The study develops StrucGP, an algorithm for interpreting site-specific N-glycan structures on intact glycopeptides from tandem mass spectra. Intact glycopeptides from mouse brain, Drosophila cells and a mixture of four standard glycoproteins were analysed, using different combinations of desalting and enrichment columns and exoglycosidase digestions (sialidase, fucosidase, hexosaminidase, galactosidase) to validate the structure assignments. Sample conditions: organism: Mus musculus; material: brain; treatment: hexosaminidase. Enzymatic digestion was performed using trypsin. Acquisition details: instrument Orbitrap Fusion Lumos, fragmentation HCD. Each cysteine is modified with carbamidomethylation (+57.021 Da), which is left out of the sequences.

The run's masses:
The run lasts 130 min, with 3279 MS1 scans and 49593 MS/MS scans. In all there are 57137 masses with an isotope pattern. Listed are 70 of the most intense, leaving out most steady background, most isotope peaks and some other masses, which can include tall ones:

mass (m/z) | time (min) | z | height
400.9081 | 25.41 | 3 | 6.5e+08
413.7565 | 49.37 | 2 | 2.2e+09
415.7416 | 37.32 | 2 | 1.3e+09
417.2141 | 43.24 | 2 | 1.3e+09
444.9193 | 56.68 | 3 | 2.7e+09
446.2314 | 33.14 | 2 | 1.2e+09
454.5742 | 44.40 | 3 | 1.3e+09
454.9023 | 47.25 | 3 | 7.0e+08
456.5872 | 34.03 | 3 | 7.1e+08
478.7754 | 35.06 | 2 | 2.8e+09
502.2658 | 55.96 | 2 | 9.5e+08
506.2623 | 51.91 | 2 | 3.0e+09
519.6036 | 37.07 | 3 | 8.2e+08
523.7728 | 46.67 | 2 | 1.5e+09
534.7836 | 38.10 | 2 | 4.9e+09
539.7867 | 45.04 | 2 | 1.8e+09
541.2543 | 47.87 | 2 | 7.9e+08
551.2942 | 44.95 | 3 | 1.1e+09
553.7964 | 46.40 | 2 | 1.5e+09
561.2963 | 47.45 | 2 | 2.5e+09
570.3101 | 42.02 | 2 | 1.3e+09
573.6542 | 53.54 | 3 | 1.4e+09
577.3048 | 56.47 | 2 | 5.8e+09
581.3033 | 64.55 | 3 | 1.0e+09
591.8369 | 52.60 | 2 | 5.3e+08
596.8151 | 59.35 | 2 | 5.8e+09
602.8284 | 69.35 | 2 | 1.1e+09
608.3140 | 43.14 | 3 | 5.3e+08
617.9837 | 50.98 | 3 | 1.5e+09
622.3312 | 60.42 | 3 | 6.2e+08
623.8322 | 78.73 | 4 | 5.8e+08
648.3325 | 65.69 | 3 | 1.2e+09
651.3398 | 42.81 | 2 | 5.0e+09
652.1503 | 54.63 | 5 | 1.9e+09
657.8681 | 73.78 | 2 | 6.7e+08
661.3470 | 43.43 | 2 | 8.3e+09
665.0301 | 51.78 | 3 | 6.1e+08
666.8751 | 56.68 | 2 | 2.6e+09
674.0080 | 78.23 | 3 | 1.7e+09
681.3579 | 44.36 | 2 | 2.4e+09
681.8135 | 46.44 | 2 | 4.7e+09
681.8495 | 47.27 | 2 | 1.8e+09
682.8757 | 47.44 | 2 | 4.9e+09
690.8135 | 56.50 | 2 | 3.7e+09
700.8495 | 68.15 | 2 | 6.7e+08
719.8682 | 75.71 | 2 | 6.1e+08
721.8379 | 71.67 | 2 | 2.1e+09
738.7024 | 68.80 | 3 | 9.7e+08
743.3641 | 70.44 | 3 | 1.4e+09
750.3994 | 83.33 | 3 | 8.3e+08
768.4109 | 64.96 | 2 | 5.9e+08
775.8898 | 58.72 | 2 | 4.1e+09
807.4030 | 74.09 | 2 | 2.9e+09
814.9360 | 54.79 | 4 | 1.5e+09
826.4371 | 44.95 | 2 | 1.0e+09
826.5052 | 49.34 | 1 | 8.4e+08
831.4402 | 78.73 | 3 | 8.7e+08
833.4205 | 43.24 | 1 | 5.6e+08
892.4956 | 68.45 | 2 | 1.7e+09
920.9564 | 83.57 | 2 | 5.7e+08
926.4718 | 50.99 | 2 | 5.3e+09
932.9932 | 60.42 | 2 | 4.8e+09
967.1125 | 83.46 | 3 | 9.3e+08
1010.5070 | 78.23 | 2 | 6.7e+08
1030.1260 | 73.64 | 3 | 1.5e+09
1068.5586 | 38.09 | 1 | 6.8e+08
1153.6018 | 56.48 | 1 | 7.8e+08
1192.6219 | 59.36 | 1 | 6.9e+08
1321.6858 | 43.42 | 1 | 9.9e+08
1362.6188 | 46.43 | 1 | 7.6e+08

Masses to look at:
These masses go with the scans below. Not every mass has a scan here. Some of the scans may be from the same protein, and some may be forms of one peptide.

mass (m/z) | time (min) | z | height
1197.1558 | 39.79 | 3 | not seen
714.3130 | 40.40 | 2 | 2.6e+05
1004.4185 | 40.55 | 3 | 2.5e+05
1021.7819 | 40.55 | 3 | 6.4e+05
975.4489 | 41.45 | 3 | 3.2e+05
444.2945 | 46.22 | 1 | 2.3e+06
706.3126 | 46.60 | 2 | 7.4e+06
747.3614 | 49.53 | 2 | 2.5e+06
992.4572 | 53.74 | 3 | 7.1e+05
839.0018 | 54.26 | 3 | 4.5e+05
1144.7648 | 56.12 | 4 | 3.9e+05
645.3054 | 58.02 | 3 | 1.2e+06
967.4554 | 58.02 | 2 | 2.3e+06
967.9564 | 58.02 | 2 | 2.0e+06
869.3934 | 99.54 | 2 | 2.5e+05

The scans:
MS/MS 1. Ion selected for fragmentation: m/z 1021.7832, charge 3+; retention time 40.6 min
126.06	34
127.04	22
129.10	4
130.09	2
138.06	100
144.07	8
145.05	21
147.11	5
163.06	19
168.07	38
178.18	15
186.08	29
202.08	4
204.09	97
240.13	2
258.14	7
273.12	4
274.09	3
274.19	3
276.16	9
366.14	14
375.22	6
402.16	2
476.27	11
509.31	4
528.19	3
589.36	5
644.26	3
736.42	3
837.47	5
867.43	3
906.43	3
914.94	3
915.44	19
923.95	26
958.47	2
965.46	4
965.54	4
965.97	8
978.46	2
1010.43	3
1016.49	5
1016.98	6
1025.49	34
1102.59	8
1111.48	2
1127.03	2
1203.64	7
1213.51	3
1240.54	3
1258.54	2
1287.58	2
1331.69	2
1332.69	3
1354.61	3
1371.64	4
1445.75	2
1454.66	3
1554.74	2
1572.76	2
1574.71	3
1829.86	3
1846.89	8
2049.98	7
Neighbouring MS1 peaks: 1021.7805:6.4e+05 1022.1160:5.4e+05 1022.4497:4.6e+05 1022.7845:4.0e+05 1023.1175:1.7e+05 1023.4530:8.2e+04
Peaks accounted for:
147.11	y1 +K
276.16	y2 +E
375.22	y3 +V
476.27	y4 +T
589.36	y5 +L
736.42	y6 +F
837.47	y7 +T
965.54	y8 +Q
1102.59	y9 +H
1203.64	y10 +T
1331.69	y11 +Q
1445.75	y12 +N
202.08	b2 +NS
273.12	b3 +A
402.16	b4 +E
644.26	b6 +NQ
1010.43	b9 +THQ
1111.48	b10 +T
1258.54	b11 +F
1371.64	b12 +L
129.10	y1-H2O
130.09	y1-NH3
258.14	y2-H2O
1240.54	b11-H2O
1354.61	b12-NH3
1454.66	b13-H2O
138.06	HexNAc fragment
144.07	HexNAc fragment
168.07	HexNAc-2H2O
186.08	HexNAc-H2O
204.09	HexNAc
366.14	HexHexNAc
528.19	Hex2HexNAc
923.95	Y0^2
1025.49	Y1^2
1127.03	Y2^2
1846.89	Y0
2049.98	Y1
1332.69	y11 M+1
Candidate peptides:
- NSAEN[Glycan:HexNAc2Hex5]QTHQTFLTVEK | 0.90
Protein: Neutral ceramidase (Asah2, Q9JHE3)

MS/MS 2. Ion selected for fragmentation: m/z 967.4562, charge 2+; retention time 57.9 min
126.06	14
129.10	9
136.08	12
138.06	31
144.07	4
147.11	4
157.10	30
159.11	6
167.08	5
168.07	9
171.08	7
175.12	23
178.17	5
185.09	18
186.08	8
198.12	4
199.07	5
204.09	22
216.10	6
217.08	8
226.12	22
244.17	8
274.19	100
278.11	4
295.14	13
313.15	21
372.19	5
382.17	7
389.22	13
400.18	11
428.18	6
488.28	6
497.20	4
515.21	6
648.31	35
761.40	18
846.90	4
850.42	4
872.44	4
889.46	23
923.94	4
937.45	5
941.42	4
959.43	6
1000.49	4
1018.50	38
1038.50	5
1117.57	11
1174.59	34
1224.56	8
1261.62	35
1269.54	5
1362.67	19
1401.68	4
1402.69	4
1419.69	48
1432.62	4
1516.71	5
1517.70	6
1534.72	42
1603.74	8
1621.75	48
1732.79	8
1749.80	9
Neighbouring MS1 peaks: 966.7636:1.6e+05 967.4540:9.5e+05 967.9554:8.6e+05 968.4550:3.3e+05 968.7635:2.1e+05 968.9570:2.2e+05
Peaks accounted for:
175.12	y1 +R
274.19	y2 +V
389.22	y3 +D
488.28	y4 +V
648.31	y5 +C
761.40	y6 +I
889.46	y7 +Q
1018.50	y8 +E
1117.57	y9 +V
1174.59	y10 +G
1261.62	y11 +S
1362.67	y12 +T
1419.69	y13 +G
1534.72	y14 +N[Deamidated]
1621.75	y15 +S
1749.80	y16 +Q
923.94	y17^2 +P
185.09	b2 +SP
313.15	b3 +Q
400.18	b4 +S
515.21	b5 +N[Deamidated]
372.19	y3-NH3
872.44	y7-NH3
1000.49	y8-H2O
1401.68	y13-H2O
1516.71	y14-H2O
1517.70	y14-NH3
1603.74	y15-H2O
1732.79	y16-NH3
167.08	b2-H2O
295.14	b3-H2O
382.17	b4-H2O
497.20	b5-H2O
157.10	a2
198.12	int(PQ-CO)
216.10	int(QS)
226.12	int(PQ)
428.18	int(PQSN[Deamidated])
1402.69	y13-H2O M+1
Candidate peptides:
- SPQSN[Deamidated]GTSGVEQICVDVR | 0.99
Protein: Neuronal membrane glycoprotein M6-b (Gpm6b, P35803)

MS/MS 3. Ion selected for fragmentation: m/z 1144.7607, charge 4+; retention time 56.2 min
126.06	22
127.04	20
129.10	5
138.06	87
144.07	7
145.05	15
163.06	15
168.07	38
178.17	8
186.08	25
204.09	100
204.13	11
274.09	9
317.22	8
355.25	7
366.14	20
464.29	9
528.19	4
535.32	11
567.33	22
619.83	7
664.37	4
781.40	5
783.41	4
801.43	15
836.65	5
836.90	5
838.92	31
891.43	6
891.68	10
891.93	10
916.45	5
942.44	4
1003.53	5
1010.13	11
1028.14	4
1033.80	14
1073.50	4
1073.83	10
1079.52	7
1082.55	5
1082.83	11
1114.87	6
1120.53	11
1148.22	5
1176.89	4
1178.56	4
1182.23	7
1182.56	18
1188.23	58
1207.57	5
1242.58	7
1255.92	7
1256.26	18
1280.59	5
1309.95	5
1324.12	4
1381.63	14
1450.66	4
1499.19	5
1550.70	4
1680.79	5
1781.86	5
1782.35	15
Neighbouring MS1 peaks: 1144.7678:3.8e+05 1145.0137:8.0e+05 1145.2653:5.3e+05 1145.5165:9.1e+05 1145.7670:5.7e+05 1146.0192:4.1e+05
Peaks accounted for:
204.13	y2 +GK
317.22	y3 +L
464.29	y4 +F
535.32	y5 +A
664.37	y6 +E
801.43	y7 +H
916.45	y8 +D
1079.52	y9 +Y
1207.57	y10 +Q
355.25	b3 +VVR
567.33	b5 +PD
783.41	b7 +SE
1082.55	b10 +LGE
619.83	b11^2 +R
781.40	b14^2 +PPE
838.92	b15^2 +D
129.10	y1-H2O
1280.59	y22-NH3^2
138.06	HexNAc fragment
144.07	HexNAc fragment
168.07	HexNAc-2H2O
186.08	HexNAc-H2O
204.09	HexNAc
366.14	HexHexNAc
528.19	Hex2HexNAc
891.43	Y1^4
1120.53	Y0^3
1188.23	Y1^3
1255.92	Y2^3
1309.95	Y3^3
1781.86	Y1^2
891.68	Y1^4 M+1
891.93	Y1^4 M+2
1256.26	Y2^3 M+1
1782.35	Y1^2 M+1
Candidate peptides:
- VVRPDSELGERPPEDN[Glycan:HexNAc2Hex5]QSFQYDHEAFLGK | 0.90
Protein: Reticulocalbin-1 (Rcn1, Q05186)

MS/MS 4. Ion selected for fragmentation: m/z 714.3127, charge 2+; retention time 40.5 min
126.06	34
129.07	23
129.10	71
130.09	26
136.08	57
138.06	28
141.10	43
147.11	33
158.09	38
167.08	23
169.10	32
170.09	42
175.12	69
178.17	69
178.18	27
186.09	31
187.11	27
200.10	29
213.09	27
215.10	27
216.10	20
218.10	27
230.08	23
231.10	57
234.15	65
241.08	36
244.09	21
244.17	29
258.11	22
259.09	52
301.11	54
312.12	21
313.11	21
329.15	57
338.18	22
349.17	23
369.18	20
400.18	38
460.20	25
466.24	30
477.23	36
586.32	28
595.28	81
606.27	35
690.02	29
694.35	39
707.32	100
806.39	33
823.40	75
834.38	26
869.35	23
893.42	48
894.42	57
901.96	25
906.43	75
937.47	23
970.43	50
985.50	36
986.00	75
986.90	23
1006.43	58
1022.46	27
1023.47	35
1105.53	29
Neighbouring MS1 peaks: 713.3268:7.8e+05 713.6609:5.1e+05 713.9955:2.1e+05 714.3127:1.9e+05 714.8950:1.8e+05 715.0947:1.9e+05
Peaks accounted for:
175.12	y1 +R
338.18	y2 +Y
466.24	y3 +Q
595.28	y4 +E
694.35	y5 +V
823.40	y6 +E
970.43	y7 +M[Oxidation]
259.09	b2 +EE
158.09	y1-NH3
906.43	y7-CH4SO
1105.53	y9-CH4SO
241.08	b2-H2O
312.12	b3-H2O
231.10	a2
329.15	int(EAQ)
136.08	Imm-Y
Candidate peptides:
- EEAQM[Oxidation]EVEQYR | 0.99
Protein: V-type proton ATPase subunit G 2 (Atp6v1g2, Q9WTT4)

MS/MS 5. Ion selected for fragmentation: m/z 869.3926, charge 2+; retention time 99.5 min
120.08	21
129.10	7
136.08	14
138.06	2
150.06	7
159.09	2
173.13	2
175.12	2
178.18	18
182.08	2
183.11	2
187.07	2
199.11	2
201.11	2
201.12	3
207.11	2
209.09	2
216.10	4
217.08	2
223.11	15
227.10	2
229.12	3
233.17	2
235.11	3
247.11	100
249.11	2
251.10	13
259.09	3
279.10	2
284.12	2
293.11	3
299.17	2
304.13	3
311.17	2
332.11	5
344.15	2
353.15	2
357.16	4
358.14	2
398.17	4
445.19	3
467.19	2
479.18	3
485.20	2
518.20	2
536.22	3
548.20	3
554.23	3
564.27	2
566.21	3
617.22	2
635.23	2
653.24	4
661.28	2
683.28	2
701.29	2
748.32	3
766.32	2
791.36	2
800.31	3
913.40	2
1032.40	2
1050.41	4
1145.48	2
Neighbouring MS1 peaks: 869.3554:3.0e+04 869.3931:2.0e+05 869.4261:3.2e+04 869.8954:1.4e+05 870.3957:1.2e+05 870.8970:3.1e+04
Peaks accounted for:
150.06	y1 +M
247.11	y2 +P
251.10	b2 +SY
398.17	b3 +F
485.20	b4 +S
1050.41	b9
357.16	y3-H2O
358.14	y3-NH3
467.19	b4-H2O
554.23	b5-H2O
701.29	b6-H2O
1032.40	b9-H2O
1145.48	b10-H2O
223.11	a2
173.13	int(IS-CO)
183.11	int(IS-H2O)
201.12	int(IS)
207.11	int(FS-CO)
216.10	int(SQ)
217.08	int(TD)
229.12	int(DI)
235.11	int(FS)
332.11	int(TDD)
344.15	int(DDI)
445.19	int(TDDI)
479.18	int(FTDD)
120.08	Imm-F
136.08	Imm-Y
Candidate peptides:
- SYFSSFTDDIISQPM | 0.90
Protein: Mitochondrial import receptor subunit TOM70 (Tomm70, Q9CZW5)

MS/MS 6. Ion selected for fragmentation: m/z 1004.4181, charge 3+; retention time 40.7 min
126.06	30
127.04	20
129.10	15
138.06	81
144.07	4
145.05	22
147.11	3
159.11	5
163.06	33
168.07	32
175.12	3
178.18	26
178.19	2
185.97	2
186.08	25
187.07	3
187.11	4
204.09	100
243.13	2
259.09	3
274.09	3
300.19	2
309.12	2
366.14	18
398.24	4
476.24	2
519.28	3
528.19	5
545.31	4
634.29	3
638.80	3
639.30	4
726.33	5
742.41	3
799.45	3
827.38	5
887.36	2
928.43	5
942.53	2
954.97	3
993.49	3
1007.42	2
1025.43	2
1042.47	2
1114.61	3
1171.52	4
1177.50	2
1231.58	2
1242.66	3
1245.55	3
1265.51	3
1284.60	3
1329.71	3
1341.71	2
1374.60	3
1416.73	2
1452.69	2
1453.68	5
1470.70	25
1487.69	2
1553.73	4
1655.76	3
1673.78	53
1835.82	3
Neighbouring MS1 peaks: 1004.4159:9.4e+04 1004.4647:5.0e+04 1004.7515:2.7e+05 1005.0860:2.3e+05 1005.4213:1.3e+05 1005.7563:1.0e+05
Peaks accounted for:
147.11	y1 +K
476.24	y4 +EEA
639.30	y5 +Y
726.33	y6 +S
827.38	y7 +T
928.43	y8 +T
1042.47	y9 +N
1171.52	y10 +E
1284.60	y11 +L
187.11	b2 +SV
300.19	b3 +L
129.10	y1-H2O
634.29	y11-NH3^2
159.11	a2
138.06	HexNAc fragment
144.07	HexNAc fragment
168.07	HexNAc-2H2O
186.08	HexNAc-H2O
204.09	HexNAc
366.14	HexHexNAc
528.19	Hex2HexNAc
1470.70	Y0
1673.78	Y1
243.13	int(LE)
259.09	int(EE)
Candidate peptides:
- SVLEN[Glycan:HexNAc2Hex7]TTSYEEAK | 0.90
Protein: Acid ceramidase (Asah1, Q9WV54)

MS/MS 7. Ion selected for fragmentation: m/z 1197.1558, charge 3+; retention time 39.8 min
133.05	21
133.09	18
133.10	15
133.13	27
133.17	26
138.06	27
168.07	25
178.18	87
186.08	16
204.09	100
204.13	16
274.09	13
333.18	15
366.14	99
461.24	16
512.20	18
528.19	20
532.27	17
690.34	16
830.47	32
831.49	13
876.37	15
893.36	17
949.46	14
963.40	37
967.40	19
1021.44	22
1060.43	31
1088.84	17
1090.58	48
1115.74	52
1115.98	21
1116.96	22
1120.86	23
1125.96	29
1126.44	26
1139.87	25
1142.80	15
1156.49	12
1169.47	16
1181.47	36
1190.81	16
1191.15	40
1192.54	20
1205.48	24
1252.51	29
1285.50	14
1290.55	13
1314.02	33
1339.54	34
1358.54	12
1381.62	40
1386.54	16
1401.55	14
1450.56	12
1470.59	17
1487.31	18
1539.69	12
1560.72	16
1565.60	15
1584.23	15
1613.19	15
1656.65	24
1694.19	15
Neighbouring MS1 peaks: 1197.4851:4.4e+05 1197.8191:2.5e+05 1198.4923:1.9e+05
Peaks accounted for:
204.13	y2 +GK
333.18	y3 +E
461.24	y4 +Q
532.27	y5 +A
690.34	y7 +GT
1021.44	y10 +SDE
1181.47	y11 +C
1252.51	y12 +A
1339.54	y13 +S
1470.59	y14 +M
1656.65	y16 +GE
1314.02	y24^2
876.37	b10
963.40	b11 +S
1290.55	b14 +PTE
967.40	b19^2
1125.96	b22^2 +GEM
1169.47	b23^2 +S
1450.56	b28^2
1116.96	b22-H2O^2
1191.15	prec-H2O^3
Candidate peptides:
- KEGGGDSSASSPTEEEQEQGEMSACSDEGTAQEGK | 0.90
Protein: MARCKS-related protein (Marcksl1, P28667)

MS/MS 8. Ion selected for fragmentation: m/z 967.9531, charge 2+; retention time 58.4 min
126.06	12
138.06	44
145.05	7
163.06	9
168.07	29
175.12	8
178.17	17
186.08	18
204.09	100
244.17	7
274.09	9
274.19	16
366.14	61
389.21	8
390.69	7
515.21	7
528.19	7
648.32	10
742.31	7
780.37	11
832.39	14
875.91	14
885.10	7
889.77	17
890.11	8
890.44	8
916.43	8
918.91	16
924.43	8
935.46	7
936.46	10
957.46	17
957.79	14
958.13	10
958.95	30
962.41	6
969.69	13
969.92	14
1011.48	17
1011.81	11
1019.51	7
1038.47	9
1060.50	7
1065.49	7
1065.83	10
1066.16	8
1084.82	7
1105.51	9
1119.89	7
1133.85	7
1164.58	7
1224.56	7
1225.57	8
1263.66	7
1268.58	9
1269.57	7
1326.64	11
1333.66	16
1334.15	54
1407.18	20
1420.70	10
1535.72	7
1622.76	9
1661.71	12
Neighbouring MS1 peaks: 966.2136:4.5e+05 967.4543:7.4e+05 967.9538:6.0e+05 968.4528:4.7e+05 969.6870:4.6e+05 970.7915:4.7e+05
Compared with scan 2, the neutral mass is about 0.99 Da heavier. Shared peaks include that scan's b5, y1, y2, y3 and y5. Moved by the same mass: scan 2's y7 to 890.44, y8 to 1019.51, y13 to 1420.70, y14 to 1535.72, y15 to 1622.76.
Peaks accounted for:
175.12	y1 +R
274.19	y2 +V
389.21	y3 +D
648.32	y5 +CV
890.44	y7 +Q[Deamidated]I
1019.51	y8 +E
1420.70	y13
1535.72	y14 +N[Deamidated]
1622.76	y15 +S
875.91	y16^2 +Q
924.43	y17^2 +P
515.21	b5
1661.71	b16
742.31	b8-H2O
1269.57	b13-H2O
958.95	prec-H2O^2
Candidate peptides:
- SPQSN[Deamidated]GTSGVEQ[Deamidated]ICVDVR | 0.98
Protein: Neuronal membrane glycoprotein M6-b (Gpm6b, P35803)

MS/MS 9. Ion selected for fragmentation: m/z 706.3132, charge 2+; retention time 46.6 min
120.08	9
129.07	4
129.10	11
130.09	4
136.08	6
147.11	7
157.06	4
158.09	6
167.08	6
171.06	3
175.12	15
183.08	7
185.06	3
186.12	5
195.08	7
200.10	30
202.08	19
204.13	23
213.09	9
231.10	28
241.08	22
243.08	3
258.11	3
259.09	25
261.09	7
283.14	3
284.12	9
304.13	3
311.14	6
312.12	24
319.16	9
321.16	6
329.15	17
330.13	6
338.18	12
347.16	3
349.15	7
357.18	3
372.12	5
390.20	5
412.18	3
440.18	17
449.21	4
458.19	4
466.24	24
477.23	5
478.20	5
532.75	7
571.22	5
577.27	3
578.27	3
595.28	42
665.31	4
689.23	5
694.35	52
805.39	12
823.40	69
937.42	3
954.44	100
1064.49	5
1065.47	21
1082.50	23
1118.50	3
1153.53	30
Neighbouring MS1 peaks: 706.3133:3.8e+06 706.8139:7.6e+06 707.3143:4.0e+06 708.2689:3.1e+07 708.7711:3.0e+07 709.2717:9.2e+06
Against scan 4, this peptide measures about 16.00 Da lighter. The peaks in common include scan 4's b2, y1, y2, y3, y4, y5 and y6. Moved by the same mass: scan 4's y7 to 954.44.
Peaks accounted for:
175.12	y1 +R
338.18	y2 +Y
466.24	y3 +Q
595.28	y4 +E
694.35	y5 +V
823.40	y6 +E
954.44	y7 +M
1082.50	y8 +Q
1153.53	y9 +A
577.27	y9^2
259.09	b2 +EE
330.13	b3 +A
458.19	b4 +Q
158.09	y1-NH3
321.16	y2-NH3
449.21	y3-NH3
805.39	y6-H2O
937.42	y7-NH3
1064.49	y8-H2O
1065.47	y8-NH3
532.75	y8-H2O^2
241.08	b2-H2O
312.12	b3-H2O
440.18	b4-H2O
571.22	b5-H2O
231.10	a2
200.10	int(AQ)
243.08	int(ME-H2O)
258.11	int(EQ)
261.09	int(ME)
311.14	int(EAQ-H2O)
329.15	int(EAQ)
357.18	int(VEQ)
136.08	Imm-Y
Candidate peptides:
- EEAQMEVEQYR | 0.99
Protein: V-type proton ATPase subunit G 2 (Atp6v1g2, Q9WTT4)

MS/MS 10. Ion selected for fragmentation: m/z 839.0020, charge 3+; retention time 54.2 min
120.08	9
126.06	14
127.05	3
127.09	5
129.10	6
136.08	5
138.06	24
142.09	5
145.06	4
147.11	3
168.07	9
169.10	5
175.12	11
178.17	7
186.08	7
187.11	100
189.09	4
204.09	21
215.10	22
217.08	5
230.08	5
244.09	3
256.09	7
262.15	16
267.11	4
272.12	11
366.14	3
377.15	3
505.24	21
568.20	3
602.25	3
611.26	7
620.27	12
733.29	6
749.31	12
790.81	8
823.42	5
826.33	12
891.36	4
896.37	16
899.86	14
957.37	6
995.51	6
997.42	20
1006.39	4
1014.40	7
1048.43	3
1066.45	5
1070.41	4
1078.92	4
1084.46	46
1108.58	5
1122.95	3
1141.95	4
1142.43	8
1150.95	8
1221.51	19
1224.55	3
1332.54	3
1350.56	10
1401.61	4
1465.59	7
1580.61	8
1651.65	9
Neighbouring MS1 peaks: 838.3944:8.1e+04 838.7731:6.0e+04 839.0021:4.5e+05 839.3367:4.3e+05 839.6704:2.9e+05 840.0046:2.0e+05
Peaks accounted for:
175.12	y1 +R
262.15	y2 +S
505.24	y4 +NE
620.27	y5 +D
749.31	y6 +E
896.37	y7 +F
997.42	y8 +T
1084.46	y9 +S
1221.51	y10 +H
611.26	y10^2
1350.56	y11 +E
1465.59	y12 +D
733.29	y12^2
1580.61	y13 +D
790.81	y13^2
1651.65	y14 +A
826.33	y14^2
899.86	y15^2 +F
957.37	y16^2 +D
1014.40	y17^2 +N
1078.92	y18^2 +E
1150.95	y20^2 +GS
215.10	b2 +DV
272.12	b3 +G
602.25	y5-H2O
1066.45	y9-H2O
1332.54	y11-H2O
891.36	y15-NH3^2
1070.41	y18-NH3^2
1141.95	y20-H2O^2
1142.43	y20-NH3^2
187.11	a2
127.05	int(GS-H2O)
145.06	int(GS)
189.09	int(ST)
217.08	int(SE)
230.08	int(ND)
244.09	int(EN)
267.11	int(EH)
377.15	int(NDF)
120.08	Imm-F
Candidate peptides:
- DVGSENDFADDEHSTFEDNESR | 0.99
Protein: Sodium channel protein type 1 subunit alpha (Scn1a, A2APX8)

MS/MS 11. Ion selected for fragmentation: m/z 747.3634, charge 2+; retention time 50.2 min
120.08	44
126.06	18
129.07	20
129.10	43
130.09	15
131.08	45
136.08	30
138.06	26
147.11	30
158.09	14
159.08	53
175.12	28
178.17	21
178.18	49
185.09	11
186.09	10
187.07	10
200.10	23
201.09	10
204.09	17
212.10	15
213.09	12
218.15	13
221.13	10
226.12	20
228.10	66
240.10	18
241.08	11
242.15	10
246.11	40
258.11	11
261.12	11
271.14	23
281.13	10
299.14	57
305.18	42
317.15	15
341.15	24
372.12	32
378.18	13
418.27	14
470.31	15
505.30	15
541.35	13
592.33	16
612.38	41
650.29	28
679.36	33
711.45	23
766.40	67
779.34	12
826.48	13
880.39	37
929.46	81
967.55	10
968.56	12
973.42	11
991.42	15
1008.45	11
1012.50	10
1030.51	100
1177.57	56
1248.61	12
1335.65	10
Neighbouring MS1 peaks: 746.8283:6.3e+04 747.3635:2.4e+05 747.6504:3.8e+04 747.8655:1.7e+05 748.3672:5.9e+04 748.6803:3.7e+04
Peaks accounted for:
147.11	y1 +K
218.15	y2 +A
305.18	y3 +S
418.27	y4 +I
505.30	y5 +S
592.33	y6 +S
679.36	y7 +S
766.40	y8 +S
929.46	y9 +Y
1030.51	y10 +T
1177.57	y11 +F
1248.61	y12 +A
1335.65	y13 +S
159.08	b2 +SA
246.11	b3 +S
317.15	b4 +A
129.10	y1-H2O
130.09	y1-NH3
1012.50	y10-H2O
228.10	b3-H2O
299.14	b4-H2O
131.08	a2
120.08	Imm-F
136.08	Imm-Y
Candidate peptides:
- SASAFTYSSSSISAK | 0.99
Protein: ubiquitinyl hydrolase 1 (Usp31, E9Q6Y8)

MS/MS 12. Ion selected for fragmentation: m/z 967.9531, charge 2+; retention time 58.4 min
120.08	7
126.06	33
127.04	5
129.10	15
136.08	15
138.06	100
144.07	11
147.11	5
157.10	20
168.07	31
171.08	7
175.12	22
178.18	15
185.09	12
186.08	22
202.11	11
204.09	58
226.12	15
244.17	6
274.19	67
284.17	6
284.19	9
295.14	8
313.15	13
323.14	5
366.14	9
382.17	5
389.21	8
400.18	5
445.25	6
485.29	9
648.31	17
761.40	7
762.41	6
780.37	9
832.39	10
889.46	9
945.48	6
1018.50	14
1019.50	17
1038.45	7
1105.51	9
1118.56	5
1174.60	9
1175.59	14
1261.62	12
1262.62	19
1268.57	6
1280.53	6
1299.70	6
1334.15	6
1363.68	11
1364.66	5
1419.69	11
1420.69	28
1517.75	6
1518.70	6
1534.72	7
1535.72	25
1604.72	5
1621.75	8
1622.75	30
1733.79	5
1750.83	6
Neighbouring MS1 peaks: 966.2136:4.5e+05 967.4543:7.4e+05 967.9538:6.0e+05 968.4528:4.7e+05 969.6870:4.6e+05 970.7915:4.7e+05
Peaks accounted for:
175.12	y1 +R
274.19	y2 +V
389.21	y3 +D
648.31	y5 +CV
761.40	y6 +I
889.46	y7 +Q
1018.50	y8 +E
1174.60	y10 +GV
1261.62	y11 +S
1419.69	y13 +GT
1534.72	y14 +N[Deamidated]
1621.75	y15 +S
185.09	b2 +SP
313.15	b3 +Q
400.18	b4 +S
1604.72	y15-NH3
295.14	b3-H2O
382.17	b4-H2O
1268.57	b13-H2O
157.10	a2
1019.50	y8 M+1
1175.59	y10 M+1
1262.62	y11 M+1
1420.69	y13 M+1
1535.72	y14 M+1
1622.75	y15 M+1
Candidate peptides:
- SPQSN[Deamidated]GTSGVEQICVDVR isolated at M+1 | 0.45
- SPQSN[Deamidated]GTSGVEQ[Deamidated]ICVDVR | 0.30
- SPQSNGTSGVEQ[Deamidated]ICVDVR isolated at M+1 | 0.15
Protein: Neuronal membrane glycoprotein M6-b (Gpm6b, P35803)

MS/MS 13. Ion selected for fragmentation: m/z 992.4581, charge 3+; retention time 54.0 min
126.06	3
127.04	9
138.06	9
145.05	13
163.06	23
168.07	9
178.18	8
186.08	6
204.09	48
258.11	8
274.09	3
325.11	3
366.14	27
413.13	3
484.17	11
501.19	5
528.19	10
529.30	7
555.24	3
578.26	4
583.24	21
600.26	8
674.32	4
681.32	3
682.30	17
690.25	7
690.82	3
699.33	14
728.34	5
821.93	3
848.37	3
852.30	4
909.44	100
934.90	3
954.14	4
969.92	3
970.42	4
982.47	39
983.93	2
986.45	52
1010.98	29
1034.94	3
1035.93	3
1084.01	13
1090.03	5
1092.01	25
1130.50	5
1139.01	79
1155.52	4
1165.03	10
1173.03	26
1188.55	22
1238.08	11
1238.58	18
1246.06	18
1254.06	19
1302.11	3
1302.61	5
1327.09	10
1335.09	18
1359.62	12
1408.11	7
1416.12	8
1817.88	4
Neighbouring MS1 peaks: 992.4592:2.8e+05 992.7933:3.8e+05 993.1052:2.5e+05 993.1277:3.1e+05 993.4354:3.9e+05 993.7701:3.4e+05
Peaks accounted for:
1155.52	b12
578.26	b12^2
970.42	b19^2
681.32	y12-H2O^2
1238.58	b13-H2O
986.45	prec-NH3^3
Candidate peptides:
- GSLSKGHETSGNTDHSTENACLTEGKEK isolated at M+1 | 0.50
- something else | 0.50
Protein: Tectonin beta-propeller repeat-containing protein 1 (Tecpr1, Q80VP0), if the peptide is right

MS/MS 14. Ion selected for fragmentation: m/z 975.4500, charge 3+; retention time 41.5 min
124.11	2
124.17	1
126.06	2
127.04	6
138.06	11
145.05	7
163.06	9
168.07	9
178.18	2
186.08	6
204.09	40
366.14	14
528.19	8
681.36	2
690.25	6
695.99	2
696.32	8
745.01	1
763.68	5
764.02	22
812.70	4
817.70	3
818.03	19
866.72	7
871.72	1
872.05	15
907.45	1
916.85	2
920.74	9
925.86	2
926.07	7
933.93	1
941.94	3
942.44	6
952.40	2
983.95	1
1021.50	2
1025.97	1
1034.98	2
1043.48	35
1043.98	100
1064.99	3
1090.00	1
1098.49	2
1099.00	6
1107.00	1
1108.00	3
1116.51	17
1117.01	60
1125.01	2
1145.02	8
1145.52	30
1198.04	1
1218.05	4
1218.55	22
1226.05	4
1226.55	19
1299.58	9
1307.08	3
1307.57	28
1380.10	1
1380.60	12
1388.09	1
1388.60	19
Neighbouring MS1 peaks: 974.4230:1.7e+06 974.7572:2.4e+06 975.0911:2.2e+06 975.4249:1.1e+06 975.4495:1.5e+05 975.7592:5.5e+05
Peaks accounted for: none made
Candidate peptides: not identified

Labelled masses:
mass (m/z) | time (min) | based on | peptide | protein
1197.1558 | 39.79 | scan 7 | KEGGGDSSASSPTEEEQEQGEMSACSDEGTAQEGK | Marcksl1
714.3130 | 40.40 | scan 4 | EEAQM[Oxidation]EVEQYR | Atp6v1g2
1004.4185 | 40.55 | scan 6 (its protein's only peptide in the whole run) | SVLEN[Glycan:HexNAc2Hex7]TTSYEEAK | Asah1 (rests on one peptide)
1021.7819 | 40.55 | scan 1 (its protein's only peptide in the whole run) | NSAEN[Glycan:HexNAc2Hex5]QTHQTFLTVEK | Asah2 (rests on one peptide)
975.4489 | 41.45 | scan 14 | no label | -
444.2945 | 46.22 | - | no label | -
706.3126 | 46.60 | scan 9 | EEAQMEVEQYR | Atp6v1g2
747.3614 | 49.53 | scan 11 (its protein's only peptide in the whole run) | SASAFTYSSSSISAK | Usp31 (rests on one peptide)
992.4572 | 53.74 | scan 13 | GSLSKGHETSGNTDHSTENACLTEGKEK isolated at M+1 (only a guess) | Tecpr1, if the peptide is right
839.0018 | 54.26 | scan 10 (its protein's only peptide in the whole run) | DVGSENDFADDEHSTFEDNESR | Scn1a (rests on one peptide)
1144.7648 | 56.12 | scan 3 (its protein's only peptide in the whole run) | VVRPDSELGERPPEDN[Glycan:HexNAc2Hex5]QSFQYDHEAFLGK | Rcn1 (rests on one peptide)
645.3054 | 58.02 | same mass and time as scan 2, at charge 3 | SPQSN[Deamidated]GTSGVEQICVDVR | Gpm6b
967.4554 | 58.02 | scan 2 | SPQSN[Deamidated]GTSGVEQICVDVR | Gpm6b
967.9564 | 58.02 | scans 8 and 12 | SPQSN[Deamidated]GTSGVEQ[Deamidated]ICVDVR | Gpm6b
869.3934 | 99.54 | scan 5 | SYFSSFTDDIISQPM | Tomm70